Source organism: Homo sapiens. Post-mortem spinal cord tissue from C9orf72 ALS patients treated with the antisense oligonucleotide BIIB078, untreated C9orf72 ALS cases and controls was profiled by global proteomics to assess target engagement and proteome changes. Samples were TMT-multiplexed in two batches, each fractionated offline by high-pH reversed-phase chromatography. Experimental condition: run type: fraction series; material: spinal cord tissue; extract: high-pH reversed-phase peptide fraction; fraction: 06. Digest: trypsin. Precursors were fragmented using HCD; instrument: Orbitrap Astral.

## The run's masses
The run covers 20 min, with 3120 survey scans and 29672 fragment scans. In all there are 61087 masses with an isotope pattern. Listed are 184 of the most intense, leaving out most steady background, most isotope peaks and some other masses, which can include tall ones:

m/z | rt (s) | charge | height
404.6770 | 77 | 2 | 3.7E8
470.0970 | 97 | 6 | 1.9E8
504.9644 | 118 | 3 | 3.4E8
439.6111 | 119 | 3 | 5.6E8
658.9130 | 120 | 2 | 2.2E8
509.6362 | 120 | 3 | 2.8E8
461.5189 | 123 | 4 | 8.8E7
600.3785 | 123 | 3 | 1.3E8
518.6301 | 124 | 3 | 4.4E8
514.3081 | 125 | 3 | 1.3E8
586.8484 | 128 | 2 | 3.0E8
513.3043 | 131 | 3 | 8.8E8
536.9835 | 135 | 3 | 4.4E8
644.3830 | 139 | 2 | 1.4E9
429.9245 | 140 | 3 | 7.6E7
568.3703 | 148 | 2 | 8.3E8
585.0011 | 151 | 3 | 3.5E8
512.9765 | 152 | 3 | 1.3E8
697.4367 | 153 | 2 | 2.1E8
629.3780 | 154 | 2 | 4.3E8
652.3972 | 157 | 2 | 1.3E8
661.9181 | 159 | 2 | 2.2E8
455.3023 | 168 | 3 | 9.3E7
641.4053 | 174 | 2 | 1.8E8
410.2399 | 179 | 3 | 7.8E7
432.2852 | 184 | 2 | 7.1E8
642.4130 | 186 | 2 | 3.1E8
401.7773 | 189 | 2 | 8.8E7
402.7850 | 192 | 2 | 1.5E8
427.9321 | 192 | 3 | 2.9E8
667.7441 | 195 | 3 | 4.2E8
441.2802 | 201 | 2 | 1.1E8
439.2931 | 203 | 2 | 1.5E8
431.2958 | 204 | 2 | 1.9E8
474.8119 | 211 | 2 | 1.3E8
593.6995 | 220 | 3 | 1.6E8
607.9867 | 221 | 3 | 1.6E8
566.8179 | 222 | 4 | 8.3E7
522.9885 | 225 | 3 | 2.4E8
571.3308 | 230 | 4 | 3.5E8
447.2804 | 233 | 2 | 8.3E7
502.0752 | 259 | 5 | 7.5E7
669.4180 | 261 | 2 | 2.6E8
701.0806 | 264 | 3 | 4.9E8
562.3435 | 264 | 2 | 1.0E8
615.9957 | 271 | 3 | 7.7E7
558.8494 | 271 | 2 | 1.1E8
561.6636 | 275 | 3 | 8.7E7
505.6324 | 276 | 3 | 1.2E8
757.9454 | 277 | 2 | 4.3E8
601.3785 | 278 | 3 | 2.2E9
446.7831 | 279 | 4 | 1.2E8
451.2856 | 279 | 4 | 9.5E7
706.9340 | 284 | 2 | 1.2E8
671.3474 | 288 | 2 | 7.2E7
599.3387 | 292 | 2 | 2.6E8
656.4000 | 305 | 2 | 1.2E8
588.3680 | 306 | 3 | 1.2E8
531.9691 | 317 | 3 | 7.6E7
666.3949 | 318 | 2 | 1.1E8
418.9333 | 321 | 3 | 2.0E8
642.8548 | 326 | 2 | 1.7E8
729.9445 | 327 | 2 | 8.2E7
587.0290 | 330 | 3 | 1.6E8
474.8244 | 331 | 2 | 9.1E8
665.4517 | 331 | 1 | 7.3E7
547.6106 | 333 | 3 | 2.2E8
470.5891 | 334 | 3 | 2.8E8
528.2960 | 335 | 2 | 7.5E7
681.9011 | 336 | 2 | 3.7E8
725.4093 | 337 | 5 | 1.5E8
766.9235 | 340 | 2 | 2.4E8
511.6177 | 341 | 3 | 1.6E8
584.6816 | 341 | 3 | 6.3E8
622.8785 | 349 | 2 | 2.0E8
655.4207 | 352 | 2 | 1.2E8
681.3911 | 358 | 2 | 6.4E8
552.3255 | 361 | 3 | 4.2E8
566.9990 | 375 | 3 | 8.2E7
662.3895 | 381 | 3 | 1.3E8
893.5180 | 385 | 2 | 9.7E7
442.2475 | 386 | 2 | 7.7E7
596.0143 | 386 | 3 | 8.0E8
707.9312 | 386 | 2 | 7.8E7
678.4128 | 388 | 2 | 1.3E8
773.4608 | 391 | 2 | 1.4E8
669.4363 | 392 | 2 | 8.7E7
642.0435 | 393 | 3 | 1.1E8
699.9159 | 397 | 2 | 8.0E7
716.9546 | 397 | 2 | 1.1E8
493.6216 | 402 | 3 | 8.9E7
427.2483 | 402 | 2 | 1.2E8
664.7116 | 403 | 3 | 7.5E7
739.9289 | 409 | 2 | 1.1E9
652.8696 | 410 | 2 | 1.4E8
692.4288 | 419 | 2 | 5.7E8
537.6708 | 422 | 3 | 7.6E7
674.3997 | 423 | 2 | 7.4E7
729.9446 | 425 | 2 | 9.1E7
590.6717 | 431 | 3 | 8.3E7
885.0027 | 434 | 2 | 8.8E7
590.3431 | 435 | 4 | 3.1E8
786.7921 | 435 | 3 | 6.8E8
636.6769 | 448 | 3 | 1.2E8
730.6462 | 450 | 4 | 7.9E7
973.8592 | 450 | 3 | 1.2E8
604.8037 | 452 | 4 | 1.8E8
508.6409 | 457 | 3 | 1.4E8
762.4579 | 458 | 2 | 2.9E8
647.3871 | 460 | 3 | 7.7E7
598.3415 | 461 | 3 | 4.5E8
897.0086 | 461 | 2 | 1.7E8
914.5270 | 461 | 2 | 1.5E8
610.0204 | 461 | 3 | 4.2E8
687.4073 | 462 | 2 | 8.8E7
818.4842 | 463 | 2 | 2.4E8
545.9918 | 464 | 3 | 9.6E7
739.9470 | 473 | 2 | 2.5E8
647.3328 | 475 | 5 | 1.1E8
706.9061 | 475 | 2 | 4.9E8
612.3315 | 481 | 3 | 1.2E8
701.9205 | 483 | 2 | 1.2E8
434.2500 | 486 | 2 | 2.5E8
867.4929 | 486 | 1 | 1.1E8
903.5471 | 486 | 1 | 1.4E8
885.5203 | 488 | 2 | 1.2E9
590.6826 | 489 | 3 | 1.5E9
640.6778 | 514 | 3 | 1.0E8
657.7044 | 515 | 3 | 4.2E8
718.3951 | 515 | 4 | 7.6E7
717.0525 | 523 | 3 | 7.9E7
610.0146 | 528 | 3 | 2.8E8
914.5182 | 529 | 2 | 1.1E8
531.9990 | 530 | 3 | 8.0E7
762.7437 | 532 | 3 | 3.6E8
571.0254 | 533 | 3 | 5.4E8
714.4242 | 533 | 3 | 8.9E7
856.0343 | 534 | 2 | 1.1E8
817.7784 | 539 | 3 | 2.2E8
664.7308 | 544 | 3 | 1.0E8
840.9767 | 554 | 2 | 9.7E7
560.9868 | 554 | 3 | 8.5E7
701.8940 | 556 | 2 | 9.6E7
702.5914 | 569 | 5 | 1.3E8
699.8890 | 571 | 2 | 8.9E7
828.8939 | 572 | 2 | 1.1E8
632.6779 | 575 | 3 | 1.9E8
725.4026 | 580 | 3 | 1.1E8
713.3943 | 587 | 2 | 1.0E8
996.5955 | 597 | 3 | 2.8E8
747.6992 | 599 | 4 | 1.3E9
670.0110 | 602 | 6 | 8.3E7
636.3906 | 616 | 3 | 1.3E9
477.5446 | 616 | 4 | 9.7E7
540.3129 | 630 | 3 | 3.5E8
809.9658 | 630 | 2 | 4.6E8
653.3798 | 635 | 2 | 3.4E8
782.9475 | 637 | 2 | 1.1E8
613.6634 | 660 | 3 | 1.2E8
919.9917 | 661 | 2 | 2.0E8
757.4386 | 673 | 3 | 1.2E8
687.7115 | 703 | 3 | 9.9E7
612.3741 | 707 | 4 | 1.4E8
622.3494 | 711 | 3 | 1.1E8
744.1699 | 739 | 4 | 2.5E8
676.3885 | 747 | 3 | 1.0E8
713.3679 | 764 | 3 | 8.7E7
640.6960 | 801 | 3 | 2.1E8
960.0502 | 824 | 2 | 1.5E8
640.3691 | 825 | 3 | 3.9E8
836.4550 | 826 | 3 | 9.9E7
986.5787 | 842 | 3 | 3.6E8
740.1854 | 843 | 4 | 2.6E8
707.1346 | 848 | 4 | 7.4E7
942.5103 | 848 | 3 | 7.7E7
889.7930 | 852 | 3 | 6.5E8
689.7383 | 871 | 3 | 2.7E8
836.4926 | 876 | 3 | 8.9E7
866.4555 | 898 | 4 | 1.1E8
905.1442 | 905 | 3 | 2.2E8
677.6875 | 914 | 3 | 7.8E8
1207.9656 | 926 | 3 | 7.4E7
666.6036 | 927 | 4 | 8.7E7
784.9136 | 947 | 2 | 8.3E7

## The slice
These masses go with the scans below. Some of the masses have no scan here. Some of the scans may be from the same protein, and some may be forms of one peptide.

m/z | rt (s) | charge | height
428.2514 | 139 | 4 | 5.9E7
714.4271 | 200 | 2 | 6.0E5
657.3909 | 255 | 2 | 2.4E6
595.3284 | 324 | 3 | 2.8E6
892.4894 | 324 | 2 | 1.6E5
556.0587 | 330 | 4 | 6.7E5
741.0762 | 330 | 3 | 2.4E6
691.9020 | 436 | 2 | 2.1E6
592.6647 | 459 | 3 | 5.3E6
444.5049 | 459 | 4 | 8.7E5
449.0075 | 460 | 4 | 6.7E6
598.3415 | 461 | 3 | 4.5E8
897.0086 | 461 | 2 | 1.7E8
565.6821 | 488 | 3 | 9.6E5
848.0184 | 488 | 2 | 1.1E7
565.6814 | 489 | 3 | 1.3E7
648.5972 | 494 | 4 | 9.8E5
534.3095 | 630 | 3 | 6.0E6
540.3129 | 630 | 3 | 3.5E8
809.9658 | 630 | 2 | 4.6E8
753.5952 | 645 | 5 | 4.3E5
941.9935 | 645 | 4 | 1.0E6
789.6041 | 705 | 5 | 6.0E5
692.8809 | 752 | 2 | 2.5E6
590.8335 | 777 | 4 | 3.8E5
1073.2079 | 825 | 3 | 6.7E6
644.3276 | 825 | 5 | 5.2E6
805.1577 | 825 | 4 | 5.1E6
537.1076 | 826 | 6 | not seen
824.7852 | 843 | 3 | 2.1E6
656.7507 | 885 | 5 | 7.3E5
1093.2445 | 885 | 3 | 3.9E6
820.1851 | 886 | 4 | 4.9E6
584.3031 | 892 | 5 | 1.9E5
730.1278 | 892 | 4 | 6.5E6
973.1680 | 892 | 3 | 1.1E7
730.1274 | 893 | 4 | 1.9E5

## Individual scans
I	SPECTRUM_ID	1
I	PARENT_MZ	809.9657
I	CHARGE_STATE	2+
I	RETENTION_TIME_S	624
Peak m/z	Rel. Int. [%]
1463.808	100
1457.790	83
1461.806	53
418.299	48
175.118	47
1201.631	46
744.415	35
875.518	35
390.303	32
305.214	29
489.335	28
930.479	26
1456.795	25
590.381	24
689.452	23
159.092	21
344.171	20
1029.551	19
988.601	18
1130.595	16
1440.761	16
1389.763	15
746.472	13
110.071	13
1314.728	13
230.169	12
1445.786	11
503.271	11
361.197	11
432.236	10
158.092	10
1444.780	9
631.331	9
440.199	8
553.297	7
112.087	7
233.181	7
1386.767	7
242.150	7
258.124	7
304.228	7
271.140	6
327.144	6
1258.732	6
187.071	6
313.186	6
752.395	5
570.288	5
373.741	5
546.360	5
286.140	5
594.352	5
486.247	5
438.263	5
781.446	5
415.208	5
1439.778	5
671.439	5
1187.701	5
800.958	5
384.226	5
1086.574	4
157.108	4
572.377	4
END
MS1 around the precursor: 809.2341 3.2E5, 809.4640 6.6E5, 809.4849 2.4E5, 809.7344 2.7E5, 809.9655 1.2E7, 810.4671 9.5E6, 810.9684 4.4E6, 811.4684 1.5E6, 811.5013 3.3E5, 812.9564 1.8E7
Peptide call: [TMTpro]-LATVGELQAAWR
How sure: 0.99
From: Versican core protein (VCAN, P13611)
Fragment matches:
418.299,b1
175.118,y1
1201.631,y11
744.415,y6
875.518,b6
390.303,a1
305.214,cleaved tag
489.335,b2
930.479,y8
590.381,b3
689.452,b4
159.092,W immonium
344.171,y2-NH3
1029.551,y9
988.601,b7
1130.595,y10
746.472,b5
503.271,y4
361.197,y2
432.236,y3
158.092,y1-NH3
631.331,y5
112.087,R-NH3 immonium
242.150,LQ internal
258.124,AW internal
271.140,QAA internal
1258.732,b10
187.071,GE internal
313.186,LQA internal
286.140,VGE internal
486.247,y4-NH3
415.208,y3-NH3
671.439,b4-H2O
1187.701,b9
800.958,prec-H2O++
384.226,LQAA internal
157.108,y1-H2O
572.377,b3-H2O

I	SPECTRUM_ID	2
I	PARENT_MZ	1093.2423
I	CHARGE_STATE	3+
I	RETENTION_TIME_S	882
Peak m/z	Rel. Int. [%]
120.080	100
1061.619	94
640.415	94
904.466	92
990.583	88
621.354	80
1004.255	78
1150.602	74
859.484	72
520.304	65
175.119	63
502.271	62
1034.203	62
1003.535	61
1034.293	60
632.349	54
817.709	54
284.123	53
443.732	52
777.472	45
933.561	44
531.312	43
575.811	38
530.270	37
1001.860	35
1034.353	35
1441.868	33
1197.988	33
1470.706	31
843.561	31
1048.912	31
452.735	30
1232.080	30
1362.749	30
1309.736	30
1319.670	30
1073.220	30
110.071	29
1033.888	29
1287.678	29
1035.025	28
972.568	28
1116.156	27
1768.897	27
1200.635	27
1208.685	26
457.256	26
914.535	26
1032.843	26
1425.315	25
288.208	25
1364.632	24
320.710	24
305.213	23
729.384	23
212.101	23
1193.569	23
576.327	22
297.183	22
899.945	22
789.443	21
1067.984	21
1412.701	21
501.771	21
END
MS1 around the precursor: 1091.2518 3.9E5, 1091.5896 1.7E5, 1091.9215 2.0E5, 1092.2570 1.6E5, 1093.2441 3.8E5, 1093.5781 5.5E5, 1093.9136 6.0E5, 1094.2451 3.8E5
Peptide call: [TMTpro]-TNTPADVFIVFTDNETFAGGVHPAIALR
How sure: 0.99
From: RNA-binding protein RO60 (RO60, P10155)
Fragment matches:
120.080,F immonium
1061.619,y11
640.415,y6
904.466,b6
990.583,y10
621.354,b3
1150.602,b8
520.304,b2
175.119,y1
1003.535,b7
284.123,PAD internal
777.472,y7
933.561,y9
531.312,y11++
1362.749,b10
1309.736,y13
1319.670,b22++
110.071,H immonium
1768.897,y17
1208.685,y12
320.710,y6++
305.213,cleaved tag
789.443,b5

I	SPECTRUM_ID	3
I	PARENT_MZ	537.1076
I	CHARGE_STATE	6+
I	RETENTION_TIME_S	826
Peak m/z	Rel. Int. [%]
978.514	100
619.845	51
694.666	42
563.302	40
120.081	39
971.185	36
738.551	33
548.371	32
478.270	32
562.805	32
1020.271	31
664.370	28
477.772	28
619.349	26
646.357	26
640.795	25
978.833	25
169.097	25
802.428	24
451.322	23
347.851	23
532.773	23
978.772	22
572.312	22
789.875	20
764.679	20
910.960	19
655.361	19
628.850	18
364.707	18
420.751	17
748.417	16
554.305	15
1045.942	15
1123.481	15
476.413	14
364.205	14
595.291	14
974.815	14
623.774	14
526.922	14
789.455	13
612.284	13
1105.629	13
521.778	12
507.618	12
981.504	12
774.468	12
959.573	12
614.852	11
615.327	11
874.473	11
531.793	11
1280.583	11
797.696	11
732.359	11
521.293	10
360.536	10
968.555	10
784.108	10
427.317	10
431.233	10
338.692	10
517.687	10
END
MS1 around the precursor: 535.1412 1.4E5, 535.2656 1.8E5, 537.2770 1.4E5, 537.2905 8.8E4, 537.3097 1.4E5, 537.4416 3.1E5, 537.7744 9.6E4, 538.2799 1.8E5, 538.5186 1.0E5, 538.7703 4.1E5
Peptide call: [TMTpro]-HYALNC[Carbamidomethyl]C[Carbamidomethyl]GLAGGVEQFISDIC[Carbamidomethyl]PK[TMTpro]
How sure: 0.85
Alternatives: something else (0.15)
From: CD9 antigen (CD9, P21926)
Fragment matches:
120.081,F immonium
548.371,y2
640.795,b8++
451.322,y1
789.875,b12++
789.455,b4
612.284,b7++
1280.583,b8
338.692,b3++

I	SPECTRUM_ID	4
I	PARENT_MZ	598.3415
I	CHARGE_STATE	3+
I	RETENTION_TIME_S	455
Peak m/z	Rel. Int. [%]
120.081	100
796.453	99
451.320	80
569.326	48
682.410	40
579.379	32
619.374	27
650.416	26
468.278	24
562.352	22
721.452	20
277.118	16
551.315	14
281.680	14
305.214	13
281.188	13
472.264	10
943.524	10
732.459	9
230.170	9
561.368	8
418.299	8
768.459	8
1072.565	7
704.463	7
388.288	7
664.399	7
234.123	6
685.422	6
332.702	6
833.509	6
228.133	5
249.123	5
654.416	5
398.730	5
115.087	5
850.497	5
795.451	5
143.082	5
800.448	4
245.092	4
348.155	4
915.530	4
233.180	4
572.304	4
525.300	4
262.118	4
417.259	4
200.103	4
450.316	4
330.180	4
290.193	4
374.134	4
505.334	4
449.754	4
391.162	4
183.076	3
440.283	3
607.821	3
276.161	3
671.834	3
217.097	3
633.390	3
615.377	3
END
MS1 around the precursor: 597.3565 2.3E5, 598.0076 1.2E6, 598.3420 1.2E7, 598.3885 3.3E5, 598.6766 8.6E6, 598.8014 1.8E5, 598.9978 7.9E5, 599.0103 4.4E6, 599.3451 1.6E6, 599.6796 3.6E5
Peptide call: [TMTpro]-YTLNFEAAQK[TMTpro]
How sure: 0.99
From: Versican core protein (VCAN, P13611)
Fragment matches:
120.081,F immonium
796.453,b4
451.320,y1
569.326,b2
682.410,b3
579.379,y2
650.416,y3
468.278,b1
562.352,y2-NH3
721.452,y4
277.118,FE internal
551.315,b2-H2O
281.680,y2-NH3++
305.214,cleaved tag
943.524,b5
561.368,y2-H2O
768.459,a4
1072.565,b6
664.399,b3-H2O
234.123,NF-CO internal
228.133,LN internal
249.123,FE-CO internal
654.416,a3
115.087,AA-CO internal
850.497,y5
143.082,AA internal
348.155,FEA internal
915.530,a5
262.118,NF internal
200.103,AQ internal
290.193,y2++
391.162,NFE internal
440.283,a1
633.390,y3-NH3

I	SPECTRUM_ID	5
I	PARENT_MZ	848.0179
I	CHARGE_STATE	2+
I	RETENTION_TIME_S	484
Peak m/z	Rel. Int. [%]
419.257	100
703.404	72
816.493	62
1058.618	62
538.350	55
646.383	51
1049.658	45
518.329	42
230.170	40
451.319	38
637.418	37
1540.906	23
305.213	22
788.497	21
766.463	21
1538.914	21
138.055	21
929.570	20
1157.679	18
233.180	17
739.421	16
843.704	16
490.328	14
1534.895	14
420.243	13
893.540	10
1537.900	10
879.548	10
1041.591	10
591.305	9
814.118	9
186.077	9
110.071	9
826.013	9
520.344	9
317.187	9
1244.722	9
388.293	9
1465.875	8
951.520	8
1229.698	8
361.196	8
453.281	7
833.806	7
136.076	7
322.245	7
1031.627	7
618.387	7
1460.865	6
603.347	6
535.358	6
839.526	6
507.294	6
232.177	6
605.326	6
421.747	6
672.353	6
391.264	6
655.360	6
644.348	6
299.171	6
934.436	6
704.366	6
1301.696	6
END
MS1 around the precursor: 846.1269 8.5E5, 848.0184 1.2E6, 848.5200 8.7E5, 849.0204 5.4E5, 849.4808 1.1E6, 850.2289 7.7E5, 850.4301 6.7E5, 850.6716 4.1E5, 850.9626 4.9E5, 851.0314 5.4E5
Peptide call: [TMTpro]-NVQGILEVSK[TMTpro]
How sure: 0.99
From: ATP-dependent (S)-NAD(P)H-hydrate dehydratase (NAXD, Q8IW45)
Fragment matches:
419.257,b1
703.404,b4
816.493,b5
1058.618,b7
538.350,y2
646.383,b3
1049.658,y7
518.329,b2
451.319,y1
637.418,y3
305.213,cleaved tag
788.497,a5
766.463,y4
929.570,b6
1157.679,b8
490.328,a2
879.548,y5
1041.591,b7-NH3
520.344,y2-H2O
1244.722,b9
1031.627,y7-H2O
618.387,a3
391.264,a1
299.171,QGI internal

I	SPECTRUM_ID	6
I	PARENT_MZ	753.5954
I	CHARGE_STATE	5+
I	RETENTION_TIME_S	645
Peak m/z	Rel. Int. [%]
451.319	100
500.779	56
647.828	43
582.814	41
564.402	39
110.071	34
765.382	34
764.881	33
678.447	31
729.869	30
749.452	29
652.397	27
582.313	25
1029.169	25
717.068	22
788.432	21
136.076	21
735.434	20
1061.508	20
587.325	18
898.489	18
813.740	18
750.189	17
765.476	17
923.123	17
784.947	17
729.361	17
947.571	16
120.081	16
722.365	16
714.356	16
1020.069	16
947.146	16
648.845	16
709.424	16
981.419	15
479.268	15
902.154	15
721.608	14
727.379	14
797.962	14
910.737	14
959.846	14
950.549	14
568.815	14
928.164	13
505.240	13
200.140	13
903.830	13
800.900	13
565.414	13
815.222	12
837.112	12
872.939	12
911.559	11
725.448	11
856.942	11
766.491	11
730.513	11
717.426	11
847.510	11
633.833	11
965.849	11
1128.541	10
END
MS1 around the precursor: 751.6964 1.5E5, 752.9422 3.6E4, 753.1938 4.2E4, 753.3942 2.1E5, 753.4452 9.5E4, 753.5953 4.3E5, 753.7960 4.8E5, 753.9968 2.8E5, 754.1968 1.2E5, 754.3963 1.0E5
Peptide call: [TMTpro]-TPVFHNYMYAPEDAEVLRPYSNVSNLK[TMTpro] selected as M+1
How sure: 0.90
From: Myotubularin-related protein 5 (SBF1, O95248)
Fragment matches:
451.319,y1
500.779,b6++
647.828,b8++
582.814,b7++ isotope
564.402,y2
110.071,H immonium
765.382,b10++ isotope
764.881,b10++
678.447,y3
729.869,b9++ isotope
749.452,b4
582.313,b7++
1029.169,b24+++
136.076,Y immonium
765.476,y4
729.361,b9++
120.081,F immonium
797.962,y11++

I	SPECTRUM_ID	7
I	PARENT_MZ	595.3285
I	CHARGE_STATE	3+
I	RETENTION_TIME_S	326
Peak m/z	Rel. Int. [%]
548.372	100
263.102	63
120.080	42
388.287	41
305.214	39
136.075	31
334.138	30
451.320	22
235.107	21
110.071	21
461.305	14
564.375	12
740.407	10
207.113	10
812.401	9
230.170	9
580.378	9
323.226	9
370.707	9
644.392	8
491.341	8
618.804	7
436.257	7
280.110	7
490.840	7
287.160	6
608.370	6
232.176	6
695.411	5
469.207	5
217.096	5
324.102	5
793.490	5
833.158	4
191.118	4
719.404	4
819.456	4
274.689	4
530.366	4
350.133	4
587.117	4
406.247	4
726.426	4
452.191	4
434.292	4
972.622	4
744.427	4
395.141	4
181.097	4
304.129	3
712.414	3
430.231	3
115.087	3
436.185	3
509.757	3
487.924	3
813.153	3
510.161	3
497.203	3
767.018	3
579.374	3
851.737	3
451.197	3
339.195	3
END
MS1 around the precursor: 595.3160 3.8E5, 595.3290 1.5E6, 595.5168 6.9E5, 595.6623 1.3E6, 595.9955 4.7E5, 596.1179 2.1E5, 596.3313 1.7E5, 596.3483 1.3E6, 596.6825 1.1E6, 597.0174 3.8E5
Peptide call: FDAYC[Carbamidomethyl]FK[TMTpro]PK[TMTpro]
How sure: 0.99
From: Versican core protein (VCAN, P13611)
Fragment matches:
548.372,y2
263.102,b2
120.080,F immonium
305.214,cleaved tag
136.075,Y immonium
334.138,b3
451.320,y1
235.107,a2
564.375,y4++
740.407,C[Carbamidomethyl]FK[TMTpro] internal
580.378,FK[TMTpro] internal
644.392,y5++
491.341,y3++ isotope
618.804,b7++
490.840,y3++
469.207,a4
324.102,YC[Carbamidomethyl] internal
274.689,y2++
530.366,y2-H2O
350.133,DAY internal
434.292,y1-NH3
510.161,DAYC[Carbamidomethyl] internal
497.203,b4

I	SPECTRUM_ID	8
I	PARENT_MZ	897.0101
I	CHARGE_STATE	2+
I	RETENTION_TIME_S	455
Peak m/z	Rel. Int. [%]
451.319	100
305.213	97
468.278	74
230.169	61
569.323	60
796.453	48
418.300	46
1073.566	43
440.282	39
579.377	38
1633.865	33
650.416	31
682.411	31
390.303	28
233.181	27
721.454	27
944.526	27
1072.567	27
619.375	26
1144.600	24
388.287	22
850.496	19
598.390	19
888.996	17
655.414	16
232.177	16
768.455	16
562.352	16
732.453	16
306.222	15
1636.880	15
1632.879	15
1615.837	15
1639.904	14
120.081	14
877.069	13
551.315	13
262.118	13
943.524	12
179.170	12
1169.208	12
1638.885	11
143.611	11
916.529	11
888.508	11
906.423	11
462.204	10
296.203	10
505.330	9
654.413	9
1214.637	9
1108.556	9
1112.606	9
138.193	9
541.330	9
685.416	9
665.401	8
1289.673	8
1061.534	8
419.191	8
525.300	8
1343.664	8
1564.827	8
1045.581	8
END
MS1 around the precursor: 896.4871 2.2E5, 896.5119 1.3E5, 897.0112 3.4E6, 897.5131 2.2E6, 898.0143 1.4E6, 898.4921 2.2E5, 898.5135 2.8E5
Same neutral mass as scan 4, in a different charge state and at about the same time. Shared peaks include scan 4's b4, b5, b6, y1, y2, y3, y4 and y5.
Peptide call: [TMTpro]-YTLNFEAAQK[TMTpro]
How sure: 0.99
From: Versican core protein (VCAN, P13611)
Fragment matches:
451.319,y1
305.213,cleaved tag
468.278,b1
569.323,b2
796.453,b4
440.282,a1
579.377,y2
650.416,y3
682.411,b3
721.454,y4
1072.567,b6
850.496,y5
768.455,a4
562.352,y2-NH3
120.081,F immonium
551.315,b2-H2O
262.118,NF internal
943.524,b5
654.413,a3
1214.637,b8
541.330,a2
419.191,FEAA internal
Further peaks fit a co-eluting peptide: [TMTpro]-ISNITC[Carbamidomethyl]DSFK[TMTpro], 2+, precursor 896.99. Ions: b2 505.330, y2 598.390, b3 619.375, y3 685.416, b4 732.453, b7 1108.556

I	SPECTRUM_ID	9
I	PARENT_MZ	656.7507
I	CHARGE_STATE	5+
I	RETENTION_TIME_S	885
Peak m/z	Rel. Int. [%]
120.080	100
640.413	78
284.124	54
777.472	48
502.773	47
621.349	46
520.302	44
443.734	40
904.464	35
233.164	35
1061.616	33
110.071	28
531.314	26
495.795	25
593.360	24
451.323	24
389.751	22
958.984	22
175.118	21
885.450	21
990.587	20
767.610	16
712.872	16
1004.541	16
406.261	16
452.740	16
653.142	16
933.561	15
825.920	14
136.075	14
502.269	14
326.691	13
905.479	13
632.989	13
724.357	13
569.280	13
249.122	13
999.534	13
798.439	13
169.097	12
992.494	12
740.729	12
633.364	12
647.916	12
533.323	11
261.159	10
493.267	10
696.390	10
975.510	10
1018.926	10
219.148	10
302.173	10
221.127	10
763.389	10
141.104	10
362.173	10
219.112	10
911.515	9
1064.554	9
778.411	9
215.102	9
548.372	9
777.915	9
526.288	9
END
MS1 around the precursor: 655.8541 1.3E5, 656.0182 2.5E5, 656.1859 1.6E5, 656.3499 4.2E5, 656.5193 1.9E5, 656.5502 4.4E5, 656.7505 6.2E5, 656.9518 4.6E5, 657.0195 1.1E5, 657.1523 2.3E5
Peptide call: [TMTpro]-TNTPADVFIVFTDNETFAGGVHPAIALR selected as M+2
How sure: 0.90
From: RNA-binding protein RO60 (RO60, P10155)
Fragment matches:
120.080,F immonium
640.413,y6
284.124,PAD internal
777.472,y7
621.349,b3
520.302,b2
904.464,b6
233.164,FI-CO internal
1061.616,y11
110.071,H immonium
531.314,y11++
495.795,y10++
593.360,a3
175.118,y1
990.587,y10
406.261,b1
933.561,y9
825.920,y16-NH3++
249.122,FT internal
169.097,PA internal
261.159,FI internal
221.127,FT-CO internal
219.112,FA internal
1064.554,y20++
215.102,DV internal

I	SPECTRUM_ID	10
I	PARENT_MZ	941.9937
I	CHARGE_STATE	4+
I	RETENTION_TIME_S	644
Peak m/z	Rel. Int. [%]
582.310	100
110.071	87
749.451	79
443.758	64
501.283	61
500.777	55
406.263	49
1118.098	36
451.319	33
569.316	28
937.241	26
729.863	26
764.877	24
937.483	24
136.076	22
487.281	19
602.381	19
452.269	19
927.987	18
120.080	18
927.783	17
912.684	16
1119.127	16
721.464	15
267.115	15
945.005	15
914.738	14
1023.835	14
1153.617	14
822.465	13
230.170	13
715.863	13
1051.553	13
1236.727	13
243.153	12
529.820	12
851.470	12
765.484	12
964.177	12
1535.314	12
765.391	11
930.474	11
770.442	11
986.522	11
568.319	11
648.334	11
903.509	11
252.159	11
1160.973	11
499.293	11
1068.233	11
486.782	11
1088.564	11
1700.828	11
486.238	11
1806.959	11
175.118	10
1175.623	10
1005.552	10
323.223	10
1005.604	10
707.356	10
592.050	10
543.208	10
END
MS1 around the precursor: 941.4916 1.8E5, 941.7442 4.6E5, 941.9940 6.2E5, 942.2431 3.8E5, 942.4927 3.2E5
Peptide call: [TMTpro]-TPVFHNYMYAPEDAEVLRPYSNVSNLK[TMTpro] selected as M+2
How sure: 0.90
From: Myotubularin-related protein 5 (SBF1, O95248)
Fragment matches:
582.310,b7++
110.071,H immonium
749.451,b4
443.758,b5++
501.283,b6++ isotope
500.777,b6++
406.263,b1
1118.098,y17++
451.319,y1
937.241,prec-NH3++++
764.877,b10++
136.076,Y immonium
602.381,b3
120.080,F immonium
1153.617,y18++
765.484,y4
903.509,y13-NH3++

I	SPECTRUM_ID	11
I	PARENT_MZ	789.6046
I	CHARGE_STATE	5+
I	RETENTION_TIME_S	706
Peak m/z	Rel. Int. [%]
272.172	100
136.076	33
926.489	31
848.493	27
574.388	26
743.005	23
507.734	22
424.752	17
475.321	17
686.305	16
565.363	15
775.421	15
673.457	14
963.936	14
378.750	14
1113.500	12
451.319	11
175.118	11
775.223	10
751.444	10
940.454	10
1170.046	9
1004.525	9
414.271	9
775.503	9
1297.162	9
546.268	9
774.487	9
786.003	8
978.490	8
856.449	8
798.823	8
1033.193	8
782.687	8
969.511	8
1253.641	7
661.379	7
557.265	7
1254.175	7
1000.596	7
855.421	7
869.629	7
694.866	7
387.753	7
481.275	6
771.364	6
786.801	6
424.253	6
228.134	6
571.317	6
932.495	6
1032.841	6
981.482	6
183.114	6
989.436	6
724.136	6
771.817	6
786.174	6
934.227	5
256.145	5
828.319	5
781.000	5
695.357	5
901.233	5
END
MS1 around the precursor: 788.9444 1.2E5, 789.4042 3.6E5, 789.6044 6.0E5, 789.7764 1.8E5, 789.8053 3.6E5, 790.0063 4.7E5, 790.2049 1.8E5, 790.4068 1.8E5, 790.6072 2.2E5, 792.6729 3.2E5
Peptide call: [TMTpro]-HEYIEDVGEC[Carbamidomethyl]HNHMIGIGPVLNIYPWNK[TMTpro] selected as M+1
How sure: 0.90
From: Trimethyllysine dioxygenase, mitochondrial (TMLHE, Q9NVH6)
Fragment matches:
136.076,Y immonium
848.493,y4
424.752,y4++
565.363,y2
1113.500,b16++
451.319,y1
751.444,y3
940.454,b22+++
1170.046,b17++
414.271,a1
546.268,b6++
786.003,prec-NH3^5
856.449,y19+++
424.253,PVLN internal
228.134,GIG internal
571.317,b2
1032.841,y24+++

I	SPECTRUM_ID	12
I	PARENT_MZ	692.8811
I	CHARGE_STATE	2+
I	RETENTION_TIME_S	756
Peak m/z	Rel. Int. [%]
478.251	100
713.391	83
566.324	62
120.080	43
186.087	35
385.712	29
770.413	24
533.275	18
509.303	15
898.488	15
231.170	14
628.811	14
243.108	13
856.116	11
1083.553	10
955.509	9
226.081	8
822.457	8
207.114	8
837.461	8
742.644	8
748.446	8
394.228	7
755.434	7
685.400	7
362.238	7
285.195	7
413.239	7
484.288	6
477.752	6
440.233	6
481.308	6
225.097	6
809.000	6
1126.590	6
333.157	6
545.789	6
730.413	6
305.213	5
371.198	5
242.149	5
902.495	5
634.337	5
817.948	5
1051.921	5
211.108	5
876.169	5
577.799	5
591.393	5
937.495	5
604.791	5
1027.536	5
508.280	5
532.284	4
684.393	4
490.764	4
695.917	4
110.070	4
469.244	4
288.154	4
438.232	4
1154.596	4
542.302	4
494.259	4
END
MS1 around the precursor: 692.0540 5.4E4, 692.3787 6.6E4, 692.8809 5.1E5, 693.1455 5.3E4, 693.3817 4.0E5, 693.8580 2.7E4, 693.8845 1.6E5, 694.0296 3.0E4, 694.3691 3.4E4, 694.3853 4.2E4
Peptide call: [TMTpro]-GFGFGQGAGALV
How sure: 0.99
From: Cysteine and glycine-rich protein 1 (CSRP1, P21291)
Fragment matches:
713.391,b4
566.324,b3
120.080,F immonium
186.087,GAG internal
770.413,b5
509.303,b2
898.488,b6
231.170,y2
243.108,GQG internal
1083.553,b9
955.509,b7
685.400,a4
362.238,b1
481.308,a2
1126.590,a10
333.157,FGQ internal
305.213,cleaved tag
242.149,GAL internal
937.495,b7-H2O
1154.596,b10

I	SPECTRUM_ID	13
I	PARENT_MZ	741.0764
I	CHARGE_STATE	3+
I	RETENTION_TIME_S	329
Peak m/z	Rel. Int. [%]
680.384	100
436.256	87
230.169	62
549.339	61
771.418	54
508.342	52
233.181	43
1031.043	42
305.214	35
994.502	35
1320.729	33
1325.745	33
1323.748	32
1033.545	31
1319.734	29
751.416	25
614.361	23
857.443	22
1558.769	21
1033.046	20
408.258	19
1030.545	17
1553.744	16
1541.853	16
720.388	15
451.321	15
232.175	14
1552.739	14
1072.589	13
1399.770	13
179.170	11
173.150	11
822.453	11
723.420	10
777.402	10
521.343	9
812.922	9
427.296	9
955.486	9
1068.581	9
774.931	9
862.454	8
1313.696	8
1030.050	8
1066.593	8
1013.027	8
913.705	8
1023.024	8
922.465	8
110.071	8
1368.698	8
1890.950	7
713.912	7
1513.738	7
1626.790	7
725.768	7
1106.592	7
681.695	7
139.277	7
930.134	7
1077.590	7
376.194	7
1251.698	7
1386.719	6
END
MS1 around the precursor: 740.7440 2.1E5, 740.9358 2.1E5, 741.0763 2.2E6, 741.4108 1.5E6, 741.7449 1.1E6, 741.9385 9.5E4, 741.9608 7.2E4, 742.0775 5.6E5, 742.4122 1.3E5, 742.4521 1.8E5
Peptide call: [TMTpro]-MLMAAGDK[TMTpro]DGDGK[TMTpro]
How sure: 0.99
From: Parvalbumin alpha (PVALB, P20472)
Fragment matches:
680.384,b3
436.256,b1
549.339,b2
771.418,b9++
508.342,y2
305.214,cleaved tag
994.502,b7
751.416,b4
614.361,y6++
857.443,b11++
408.258,a1
720.388,GDK[TMTpro]D internal
451.321,y1
1399.770,y8
822.453,b5
723.420,a4
777.402,y5-H2O
521.343,a2
713.912,b8++

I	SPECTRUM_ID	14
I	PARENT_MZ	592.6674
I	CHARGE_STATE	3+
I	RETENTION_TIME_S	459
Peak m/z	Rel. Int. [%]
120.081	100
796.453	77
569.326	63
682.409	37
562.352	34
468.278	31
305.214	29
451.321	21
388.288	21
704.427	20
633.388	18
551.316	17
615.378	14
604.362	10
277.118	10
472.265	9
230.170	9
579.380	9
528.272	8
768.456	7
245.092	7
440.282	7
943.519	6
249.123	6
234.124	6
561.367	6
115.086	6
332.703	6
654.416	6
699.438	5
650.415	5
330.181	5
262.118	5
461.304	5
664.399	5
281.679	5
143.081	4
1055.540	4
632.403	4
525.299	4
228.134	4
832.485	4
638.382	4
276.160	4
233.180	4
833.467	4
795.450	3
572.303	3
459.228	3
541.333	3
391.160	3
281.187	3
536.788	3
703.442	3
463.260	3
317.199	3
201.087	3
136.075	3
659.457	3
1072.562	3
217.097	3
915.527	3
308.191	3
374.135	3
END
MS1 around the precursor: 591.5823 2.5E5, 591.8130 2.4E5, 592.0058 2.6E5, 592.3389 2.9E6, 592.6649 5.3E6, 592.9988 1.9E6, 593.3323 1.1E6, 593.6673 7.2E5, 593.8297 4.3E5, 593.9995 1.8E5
Peptide call: no reliable match

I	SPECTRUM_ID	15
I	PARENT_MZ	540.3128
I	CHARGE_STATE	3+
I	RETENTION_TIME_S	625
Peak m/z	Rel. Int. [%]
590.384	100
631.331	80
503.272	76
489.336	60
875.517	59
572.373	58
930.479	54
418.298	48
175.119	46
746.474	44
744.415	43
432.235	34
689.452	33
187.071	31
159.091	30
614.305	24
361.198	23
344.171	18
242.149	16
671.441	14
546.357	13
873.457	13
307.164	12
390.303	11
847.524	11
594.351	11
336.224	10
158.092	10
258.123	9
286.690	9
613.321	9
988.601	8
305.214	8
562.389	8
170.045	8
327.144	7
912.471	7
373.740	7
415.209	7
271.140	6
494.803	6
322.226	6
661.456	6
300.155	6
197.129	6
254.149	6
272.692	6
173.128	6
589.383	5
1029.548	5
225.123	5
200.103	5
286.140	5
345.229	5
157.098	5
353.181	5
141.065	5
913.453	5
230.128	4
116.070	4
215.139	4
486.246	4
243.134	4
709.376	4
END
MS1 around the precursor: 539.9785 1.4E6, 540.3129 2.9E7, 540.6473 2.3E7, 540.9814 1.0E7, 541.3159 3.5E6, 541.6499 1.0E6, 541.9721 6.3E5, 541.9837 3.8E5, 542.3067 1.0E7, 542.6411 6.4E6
The same neutral mass as scan 1, in a different charge state and at about the same time. Shared peaks include scan 1's y1, y2, y3, y4, y5, y6, y8 and y9.
Peptide call: [TMTpro]-LATVGELQAAWR
How sure: 0.99
From: Versican core protein (VCAN, P13611)
Fragment matches:
590.384,b3
631.331,y5
503.272,y4
489.336,b2
875.517,b6
572.373,b3-H2O
930.479,y8
418.298,b1
175.119,y1
746.474,b5
744.415,y6
432.235,y3
689.452,b4
187.071,GE internal
159.091,W immonium
614.305,y5-NH3
361.198,y2
344.171,y2-NH3
242.149,LQ internal
671.441,b4-H2O
873.457,y7
390.303,a1
847.524,a6
158.092,y1-NH3
258.123,AW internal
988.601,b7
305.214,cleaved tag
562.389,a3
912.471,y8-H2O
415.209,y3-NH3
271.140,QAA internal
661.456,a4
300.155,GEL internal
1029.548,y9
225.123,EL-H2O internal
200.103,QA internal
286.140,VGE internal
157.098,VG internal
913.453,y8-NH3
230.128,AW-CO internal
215.139,EL-CO internal
486.246,y4-NH3
243.134,EL internal

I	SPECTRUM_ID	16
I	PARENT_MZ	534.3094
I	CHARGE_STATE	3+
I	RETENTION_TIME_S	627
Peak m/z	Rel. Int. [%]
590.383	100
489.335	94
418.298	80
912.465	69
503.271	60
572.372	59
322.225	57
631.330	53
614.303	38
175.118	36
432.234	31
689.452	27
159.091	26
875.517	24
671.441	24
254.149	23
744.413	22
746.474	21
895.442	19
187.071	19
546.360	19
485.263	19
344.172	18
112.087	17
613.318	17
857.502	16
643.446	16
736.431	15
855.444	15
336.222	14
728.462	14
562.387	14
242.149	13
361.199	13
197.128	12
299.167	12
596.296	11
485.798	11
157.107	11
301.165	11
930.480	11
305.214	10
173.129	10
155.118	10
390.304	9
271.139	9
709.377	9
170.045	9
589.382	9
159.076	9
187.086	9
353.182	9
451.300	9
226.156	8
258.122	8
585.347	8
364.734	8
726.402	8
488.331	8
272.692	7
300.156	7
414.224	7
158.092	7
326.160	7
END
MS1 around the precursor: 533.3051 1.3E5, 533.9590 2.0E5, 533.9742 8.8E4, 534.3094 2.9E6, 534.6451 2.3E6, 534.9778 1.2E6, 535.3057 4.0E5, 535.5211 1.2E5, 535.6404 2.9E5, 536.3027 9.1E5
Compared with scan 15, the neutral mass is about 18.01 Da lighter. Shared peaks include that scan's b4, b5, y1, y2, y3, y4, y5 and y6. Moved by the same mass: that scan's b6 to 857.502, y7 to 855.444, y8 to 912.465.
Peptide call: [TMTpro]-LATVGE[Dehydrated]LQAAWR
How sure: 0.80
Alternatives: something else (0.20)
From: Versican core protein (VCAN, P13611), if the peptide is right
Fragment matches:
590.383,b3
489.335,b2
418.298,b1
912.465,y8
503.271,y4
572.372,b3-H2O
631.330,y5
614.303,y5-NH3
175.118,y1
432.234,y3
689.452,b4
159.091,W immonium
671.441,b4-H2O
744.413,y6
746.474,b5
895.442,y8-NH3
485.263,y4-H2O
344.172,y2-NH3
112.087,R-NH3 immonium
857.502,b6
855.444,y7
728.462,b5-H2O
562.387,a3
242.149,LQ internal
361.199,y2
157.107,y1-H2O
305.214,cleaved tag
390.304,a1
271.139,QAA internal
353.182,E[Dehydrated]LQ internal
258.122,AW internal
414.224,y3-H2O
158.092,y1-NH3

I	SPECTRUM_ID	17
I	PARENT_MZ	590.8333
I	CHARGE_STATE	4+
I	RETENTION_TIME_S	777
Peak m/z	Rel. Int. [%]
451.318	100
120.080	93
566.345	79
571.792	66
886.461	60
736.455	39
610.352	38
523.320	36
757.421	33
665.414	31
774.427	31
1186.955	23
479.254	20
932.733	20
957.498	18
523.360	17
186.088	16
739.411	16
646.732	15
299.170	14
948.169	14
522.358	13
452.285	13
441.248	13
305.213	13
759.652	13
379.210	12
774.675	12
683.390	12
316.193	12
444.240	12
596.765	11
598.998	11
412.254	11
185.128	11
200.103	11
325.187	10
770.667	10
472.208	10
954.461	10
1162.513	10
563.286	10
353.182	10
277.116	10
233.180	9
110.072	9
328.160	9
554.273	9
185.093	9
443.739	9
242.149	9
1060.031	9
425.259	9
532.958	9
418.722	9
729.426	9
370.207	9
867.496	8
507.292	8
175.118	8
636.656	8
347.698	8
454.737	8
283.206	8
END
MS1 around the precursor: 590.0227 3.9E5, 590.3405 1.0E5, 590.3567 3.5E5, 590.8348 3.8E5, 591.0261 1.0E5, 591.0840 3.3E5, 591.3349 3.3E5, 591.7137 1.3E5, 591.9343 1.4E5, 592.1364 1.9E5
Peptide call: [TMTpro]-FASFEAQGALANIAVDK[TMTpro]
How sure: 0.99
From: HLA class II histocompatibility antigen, DR alpha chain (HLA-DRA, P01903)
Fragment matches:
451.318,y1
120.080,F immonium
566.345,y2
886.461,b5
736.455,y4
610.352,b3
523.320,b2
757.421,b4
665.414,y3
957.498,b6
186.088,QG internal
739.411,b4-H2O
299.170,LAN internal
452.285,b1
305.213,cleaved tag
412.254,LANI internal
185.128,AL internal
200.103,AQ internal
277.116,FE internal
328.160,AQGA internal
242.149,GAL internal
729.426,a4
370.207,QGAL internal

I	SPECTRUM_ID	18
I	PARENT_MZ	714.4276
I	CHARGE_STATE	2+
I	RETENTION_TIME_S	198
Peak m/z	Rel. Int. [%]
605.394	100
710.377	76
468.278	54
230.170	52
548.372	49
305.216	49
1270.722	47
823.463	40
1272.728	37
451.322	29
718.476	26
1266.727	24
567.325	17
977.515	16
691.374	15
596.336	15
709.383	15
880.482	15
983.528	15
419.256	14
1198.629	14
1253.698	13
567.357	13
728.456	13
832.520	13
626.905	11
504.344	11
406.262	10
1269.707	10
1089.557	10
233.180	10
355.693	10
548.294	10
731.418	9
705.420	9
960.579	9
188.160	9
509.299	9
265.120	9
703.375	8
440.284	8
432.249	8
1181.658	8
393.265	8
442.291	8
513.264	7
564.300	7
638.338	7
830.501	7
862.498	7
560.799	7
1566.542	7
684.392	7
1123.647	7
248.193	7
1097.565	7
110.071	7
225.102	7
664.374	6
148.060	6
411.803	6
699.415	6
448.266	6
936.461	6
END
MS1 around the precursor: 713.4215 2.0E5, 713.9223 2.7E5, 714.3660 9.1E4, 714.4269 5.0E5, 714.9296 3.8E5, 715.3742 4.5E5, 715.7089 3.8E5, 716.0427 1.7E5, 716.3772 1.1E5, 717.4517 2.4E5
Peptide call: [TMTpro]-YQNIGPK[TMTpro]
How sure: 0.99
From: Aldehyde oxidase (AOX1, Q06278)
Fragment matches:
605.394,y3
710.377,b3
468.278,b1
548.372,y2
305.216,cleaved tag
823.463,b4
451.322,y1
718.476,y4
596.336,b2
880.482,b5
832.520,y5
705.420,prec-H2O++
960.579,y6
440.284,a1

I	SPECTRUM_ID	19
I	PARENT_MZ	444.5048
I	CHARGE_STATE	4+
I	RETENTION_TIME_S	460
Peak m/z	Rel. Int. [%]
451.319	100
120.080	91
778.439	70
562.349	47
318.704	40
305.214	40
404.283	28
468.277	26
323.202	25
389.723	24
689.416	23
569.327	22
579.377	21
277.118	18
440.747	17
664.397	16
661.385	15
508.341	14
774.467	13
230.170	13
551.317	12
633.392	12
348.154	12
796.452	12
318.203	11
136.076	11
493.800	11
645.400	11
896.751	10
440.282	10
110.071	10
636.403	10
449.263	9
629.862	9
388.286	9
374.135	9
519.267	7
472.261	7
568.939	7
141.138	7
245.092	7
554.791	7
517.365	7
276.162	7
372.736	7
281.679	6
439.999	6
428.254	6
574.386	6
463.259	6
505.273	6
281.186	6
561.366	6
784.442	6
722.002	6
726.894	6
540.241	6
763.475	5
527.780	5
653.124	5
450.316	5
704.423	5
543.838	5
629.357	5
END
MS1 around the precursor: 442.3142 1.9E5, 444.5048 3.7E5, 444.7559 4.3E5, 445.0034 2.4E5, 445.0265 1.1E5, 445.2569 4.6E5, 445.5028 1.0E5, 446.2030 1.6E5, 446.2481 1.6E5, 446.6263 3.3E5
Peptide call: no confident match

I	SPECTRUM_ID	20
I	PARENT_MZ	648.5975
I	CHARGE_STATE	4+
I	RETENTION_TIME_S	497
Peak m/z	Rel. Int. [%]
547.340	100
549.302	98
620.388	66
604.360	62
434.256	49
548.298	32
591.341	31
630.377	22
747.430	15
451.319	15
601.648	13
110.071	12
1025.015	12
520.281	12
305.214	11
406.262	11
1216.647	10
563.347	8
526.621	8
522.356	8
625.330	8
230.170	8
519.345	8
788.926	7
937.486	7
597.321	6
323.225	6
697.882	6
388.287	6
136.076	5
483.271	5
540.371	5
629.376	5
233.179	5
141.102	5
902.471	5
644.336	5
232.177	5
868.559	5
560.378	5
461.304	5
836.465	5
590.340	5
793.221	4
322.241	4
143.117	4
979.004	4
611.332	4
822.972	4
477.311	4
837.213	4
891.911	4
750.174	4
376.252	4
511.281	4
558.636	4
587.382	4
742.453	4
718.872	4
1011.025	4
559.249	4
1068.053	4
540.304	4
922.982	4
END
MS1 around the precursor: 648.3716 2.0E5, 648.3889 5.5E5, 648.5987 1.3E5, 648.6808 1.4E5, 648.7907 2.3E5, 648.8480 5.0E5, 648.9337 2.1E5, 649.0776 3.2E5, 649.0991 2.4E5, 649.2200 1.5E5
Peptide call: [TMTpro]-ASGAVGLSYGAHSNLC[Carbamidomethyl]INQLVR
How sure: 0.90
From: Isovaleryl-CoA dehydrogenase, mitochondrial (IVD, P26440)
Fragment matches:
591.341,b4
747.430,b6
110.071,H immonium
305.214,cleaved tag
1216.647,y10
563.347,a4
136.076,Y immonium
629.376,y5
644.336,prec-NH3++++
376.252,b1
742.453,y6
922.982,y16++

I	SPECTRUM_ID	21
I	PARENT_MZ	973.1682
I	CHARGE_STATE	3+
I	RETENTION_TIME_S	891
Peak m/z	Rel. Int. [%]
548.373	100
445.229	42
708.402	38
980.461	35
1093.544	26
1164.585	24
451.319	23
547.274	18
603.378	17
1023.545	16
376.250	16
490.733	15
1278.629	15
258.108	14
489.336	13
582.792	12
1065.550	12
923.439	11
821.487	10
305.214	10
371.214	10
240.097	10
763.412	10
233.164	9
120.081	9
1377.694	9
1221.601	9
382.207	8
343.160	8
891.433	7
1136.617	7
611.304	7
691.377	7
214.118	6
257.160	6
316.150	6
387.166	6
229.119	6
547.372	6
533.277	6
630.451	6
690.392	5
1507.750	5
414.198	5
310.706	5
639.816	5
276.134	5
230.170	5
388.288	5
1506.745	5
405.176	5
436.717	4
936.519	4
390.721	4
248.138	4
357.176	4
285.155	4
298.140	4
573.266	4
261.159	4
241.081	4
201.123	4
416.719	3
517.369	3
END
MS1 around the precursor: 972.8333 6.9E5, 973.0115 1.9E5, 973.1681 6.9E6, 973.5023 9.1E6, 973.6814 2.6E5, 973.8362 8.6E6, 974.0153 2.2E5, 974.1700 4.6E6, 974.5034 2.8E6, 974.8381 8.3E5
Against scan 3, this peptide measures about 300.12 Da lighter. The peaks in common include scan 3's y1 and y2. Shifted by that mass: scan 3's b4 to 489.336 (b2 here), b8 to 980.461 (b6 here).
Peptide call: [TMTpro]-ALNC[Carbamidomethyl]C[Carbamidomethyl]GLAGGVEQFISDIC[Carbamidomethyl]PK[TMTpro]
How sure: 0.99
From: CD9 antigen (CD9, P21926)
Fragment matches:
548.373,y2
708.402,y3
980.461,b6
1093.544,b7
1164.585,b8
451.319,y1
603.378,b3
1023.545,y6
376.250,b1
1278.629,b10
258.108,EQ internal
489.336,b2
1065.550,a7
923.439,b5
821.487,y4
305.214,cleaved tag
240.097,EQ-H2O internal
763.412,b4
233.164,FI-CO internal
120.081,F immonium
1377.694,b11
1221.601,b9
343.160,GGVE internal
691.377,y3-NH3
214.118,GGV internal
316.150,ISD internal
387.166,EQF-H2O internal
229.119,VE internal
690.392,y3-H2O
1507.750,b12 isotope
414.198,GVEQ internal
276.134,QF internal
1506.745,b12
405.176,EQF internal
936.519,y5
248.138,QF-CO internal
357.176,VEQ internal
285.155,AGGV internal
298.140,ISD-H2O internal
261.159,FI internal
201.123,IS internal

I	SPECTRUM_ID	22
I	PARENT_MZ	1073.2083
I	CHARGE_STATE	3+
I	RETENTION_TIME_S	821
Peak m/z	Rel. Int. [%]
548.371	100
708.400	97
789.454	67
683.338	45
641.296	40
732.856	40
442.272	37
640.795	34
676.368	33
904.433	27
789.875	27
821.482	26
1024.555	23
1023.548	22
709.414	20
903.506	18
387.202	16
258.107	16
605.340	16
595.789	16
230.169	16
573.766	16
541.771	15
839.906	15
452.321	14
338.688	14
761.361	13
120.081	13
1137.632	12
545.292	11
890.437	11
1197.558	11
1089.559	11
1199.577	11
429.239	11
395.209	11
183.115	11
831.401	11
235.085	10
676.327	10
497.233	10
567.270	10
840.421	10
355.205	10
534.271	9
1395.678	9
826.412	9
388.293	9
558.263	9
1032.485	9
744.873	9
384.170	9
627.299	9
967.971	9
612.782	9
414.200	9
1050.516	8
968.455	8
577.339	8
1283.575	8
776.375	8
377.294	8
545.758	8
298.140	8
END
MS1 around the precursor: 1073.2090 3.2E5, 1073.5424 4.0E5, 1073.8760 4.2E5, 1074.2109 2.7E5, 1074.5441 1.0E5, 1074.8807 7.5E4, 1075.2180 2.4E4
Same neutral mass as scan 3, at another charge and at about the same time. Shared peaks include that scan's b3++, b4, b8++, b12++ and y2.
Peptide call: [TMTpro]-HYALNC[Carbamidomethyl]C[Carbamidomethyl]GLAGGVEQFISDIC[Carbamidomethyl]PK[TMTpro]
How sure: 0.99
From: CD9 antigen (CD9, P21926)
Fragment matches:
548.371,y2
708.400,y3
789.454,b4
641.296,b8++ isotope
732.856,b10++
442.272,b1
640.795,b8++
676.368,b3
789.875,b12++
821.482,y4
1024.555,y6 isotope
1023.548,y6
903.506,b5
258.107,EQ internal
605.340,b2
338.688,b3++
761.361,b11++
120.081,F immonium
840.421,y12-NH3++
1032.485,b16-H2O++
967.971,b15++
414.200,GVEQ internal
577.339,a2

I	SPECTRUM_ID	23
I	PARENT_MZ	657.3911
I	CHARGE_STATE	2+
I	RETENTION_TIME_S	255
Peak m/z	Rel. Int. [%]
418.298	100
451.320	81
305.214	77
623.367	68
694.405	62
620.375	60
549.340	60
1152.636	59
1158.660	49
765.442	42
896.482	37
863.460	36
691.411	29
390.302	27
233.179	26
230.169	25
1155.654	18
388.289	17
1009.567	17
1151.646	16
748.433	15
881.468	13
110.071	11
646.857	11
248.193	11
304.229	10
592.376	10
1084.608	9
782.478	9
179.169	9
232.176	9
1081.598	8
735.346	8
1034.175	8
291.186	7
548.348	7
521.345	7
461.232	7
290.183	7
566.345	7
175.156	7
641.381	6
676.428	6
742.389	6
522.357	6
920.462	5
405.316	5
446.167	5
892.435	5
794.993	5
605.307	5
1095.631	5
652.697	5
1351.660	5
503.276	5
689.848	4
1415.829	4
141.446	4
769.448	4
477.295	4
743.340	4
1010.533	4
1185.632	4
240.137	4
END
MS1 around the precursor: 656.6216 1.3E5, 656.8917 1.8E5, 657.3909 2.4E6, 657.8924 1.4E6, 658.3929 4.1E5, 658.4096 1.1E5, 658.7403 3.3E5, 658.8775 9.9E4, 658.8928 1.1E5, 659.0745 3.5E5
Peptide call: [TMTpro]-LMAAGDK[TMTpro]
How sure: 0.99
From: Parvalbumin alpha (PVALB, P20472)
Fragment matches:
418.298,b1
451.320,y1
305.214,cleaved tag
623.367,y3
694.405,y4
620.375,b3
549.340,b2
765.442,y5
896.482,y6
863.460,b6
691.411,b4
390.302,a1
748.433,b5
592.376,a3
521.345,a2
566.345,y2

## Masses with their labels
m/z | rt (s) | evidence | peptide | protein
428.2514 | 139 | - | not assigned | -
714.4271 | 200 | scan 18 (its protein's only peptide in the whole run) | [TMTpro]-YQNIGPK[TMTpro] | AOX1 (rests on one peptide)
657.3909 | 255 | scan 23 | [TMTpro]-LMAAGDK[TMTpro] | PVALB
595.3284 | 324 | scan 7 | FDAYC[Carbamidomethyl]FK[TMTpro]PK[TMTpro] | VCAN
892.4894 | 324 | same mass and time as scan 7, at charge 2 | FDAYC[Carbamidomethyl]FK[TMTpro]PK[TMTpro] | VCAN
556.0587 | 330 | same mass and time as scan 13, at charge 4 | [TMTpro]-MLMAAGDK[TMTpro]DGDGK[TMTpro] | PVALB
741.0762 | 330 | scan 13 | [TMTpro]-MLMAAGDK[TMTpro]DGDGK[TMTpro] | PVALB
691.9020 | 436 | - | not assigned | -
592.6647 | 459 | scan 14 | not assigned | -
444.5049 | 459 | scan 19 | not assigned | -
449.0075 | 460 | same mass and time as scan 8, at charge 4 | [TMTpro]-YTLNFEAAQK[TMTpro] | VCAN
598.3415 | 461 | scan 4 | [TMTpro]-YTLNFEAAQK[TMTpro] | VCAN
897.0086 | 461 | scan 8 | [TMTpro]-YTLNFEAAQK[TMTpro] | VCAN
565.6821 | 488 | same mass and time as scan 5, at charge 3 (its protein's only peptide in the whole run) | [TMTpro]-NVQGILEVSK[TMTpro] | NAXD (rests on one peptide)
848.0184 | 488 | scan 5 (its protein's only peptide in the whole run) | [TMTpro]-NVQGILEVSK[TMTpro] | NAXD (rests on one peptide)
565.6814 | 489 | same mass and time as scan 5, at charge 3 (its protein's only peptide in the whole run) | [TMTpro]-NVQGILEVSK[TMTpro] | NAXD (rests on one peptide)
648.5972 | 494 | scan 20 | [TMTpro]-ASGAVGLSYGAHSNLC[Carbamidomethyl]INQLVR | IVD
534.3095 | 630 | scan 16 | [TMTpro]-LATVGE[Dehydrated]LQAAWR (uncertain) | VCAN, if the peptide is right
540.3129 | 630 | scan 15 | [TMTpro]-LATVGELQAAWR | VCAN
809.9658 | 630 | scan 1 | [TMTpro]-LATVGELQAAWR | VCAN
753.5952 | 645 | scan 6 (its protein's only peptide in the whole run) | [TMTpro]-TPVFHNYMYAPEDAEVLRPYSNVSNLK[TMTpro] selected as M+1 | SBF1 (rests on one peptide)
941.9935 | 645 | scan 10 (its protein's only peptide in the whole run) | [TMTpro]-TPVFHNYMYAPEDAEVLRPYSNVSNLK[TMTpro] selected as M+2 | SBF1 (rests on one peptide)
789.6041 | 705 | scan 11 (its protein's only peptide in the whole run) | [TMTpro]-HEYIEDVGEC[Carbamidomethyl]HNHMIGIGPVLNIYPWNK[TMTpro] selected as M+1 | TMLHE (rests on one peptide)
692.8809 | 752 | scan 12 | [TMTpro]-GFGFGQGAGALV | CSRP1
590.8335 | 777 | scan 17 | [TMTpro]-FASFEAQGALANIAVDK[TMTpro] | HLA-DRA
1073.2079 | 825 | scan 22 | [TMTpro]-HYALNC[Carbamidomethyl]C[Carbamidomethyl]GLAGGVEQFISDIC[Carbamidomethyl]PK[TMTpro] | CD9
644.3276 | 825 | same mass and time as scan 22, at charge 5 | [TMTpro]-HYALNC[Carbamidomethyl]C[Carbamidomethyl]GLAGGVEQFISDIC[Carbamidomethyl]PK[TMTpro] | CD9
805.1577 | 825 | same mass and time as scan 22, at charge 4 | [TMTpro]-HYALNC[Carbamidomethyl]C[Carbamidomethyl]GLAGGVEQFISDIC[Carbamidomethyl]PK[TMTpro] | CD9
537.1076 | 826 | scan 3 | [TMTpro]-HYALNC[Carbamidomethyl]C[Carbamidomethyl]GLAGGVEQFISDIC[Carbamidomethyl]PK[TMTpro] | CD9
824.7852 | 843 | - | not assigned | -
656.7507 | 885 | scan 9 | [TMTpro]-TNTPADVFIVFTDNETFAGGVHPAIALR selected as M+2 | RO60
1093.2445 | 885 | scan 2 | [TMTpro]-TNTPADVFIVFTDNETFAGGVHPAIALR | RO60
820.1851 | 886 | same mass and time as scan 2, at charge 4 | [TMTpro]-TNTPADVFIVFTDNETFAGGVHPAIALR | RO60
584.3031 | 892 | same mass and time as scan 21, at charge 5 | [TMTpro]-ALNC[Carbamidomethyl]C[Carbamidomethyl]GLAGGVEQFISDIC[Carbamidomethyl]PK[TMTpro] | CD9
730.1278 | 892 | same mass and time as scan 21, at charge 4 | [TMTpro]-ALNC[Carbamidomethyl]C[Carbamidomethyl]GLAGGVEQFISDIC[Carbamidomethyl]PK[TMTpro] | CD9
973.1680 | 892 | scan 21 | [TMTpro]-ALNC[Carbamidomethyl]C[Carbamidomethyl]GLAGGVEQFISDIC[Carbamidomethyl]PK[TMTpro] | CD9
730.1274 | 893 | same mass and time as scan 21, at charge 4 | [TMTpro]-ALNC[Carbamidomethyl]C[Carbamidomethyl]GLAGGVEQFISDIC[Carbamidomethyl]PK[TMTpro] | CD9

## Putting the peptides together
- Scans 1, 4, 7, 8 and 15: 3 peptides of Versican core protein (VCAN, P13611). These scans cover residues 161-170, 277-288 and 341-349 of its 3396 residues. Scan 16 may belong here too.
- Scans 3, 21 and 22: 2 peptides of CD9 antigen (CD9, P21926). These scans cover residues 147-169 of its 228 residues.
- Scans 13 and 23: 2 peptides of Parvalbumin alpha (PVALB, P20472). These scans cover residues 85-97 of its 110 residues.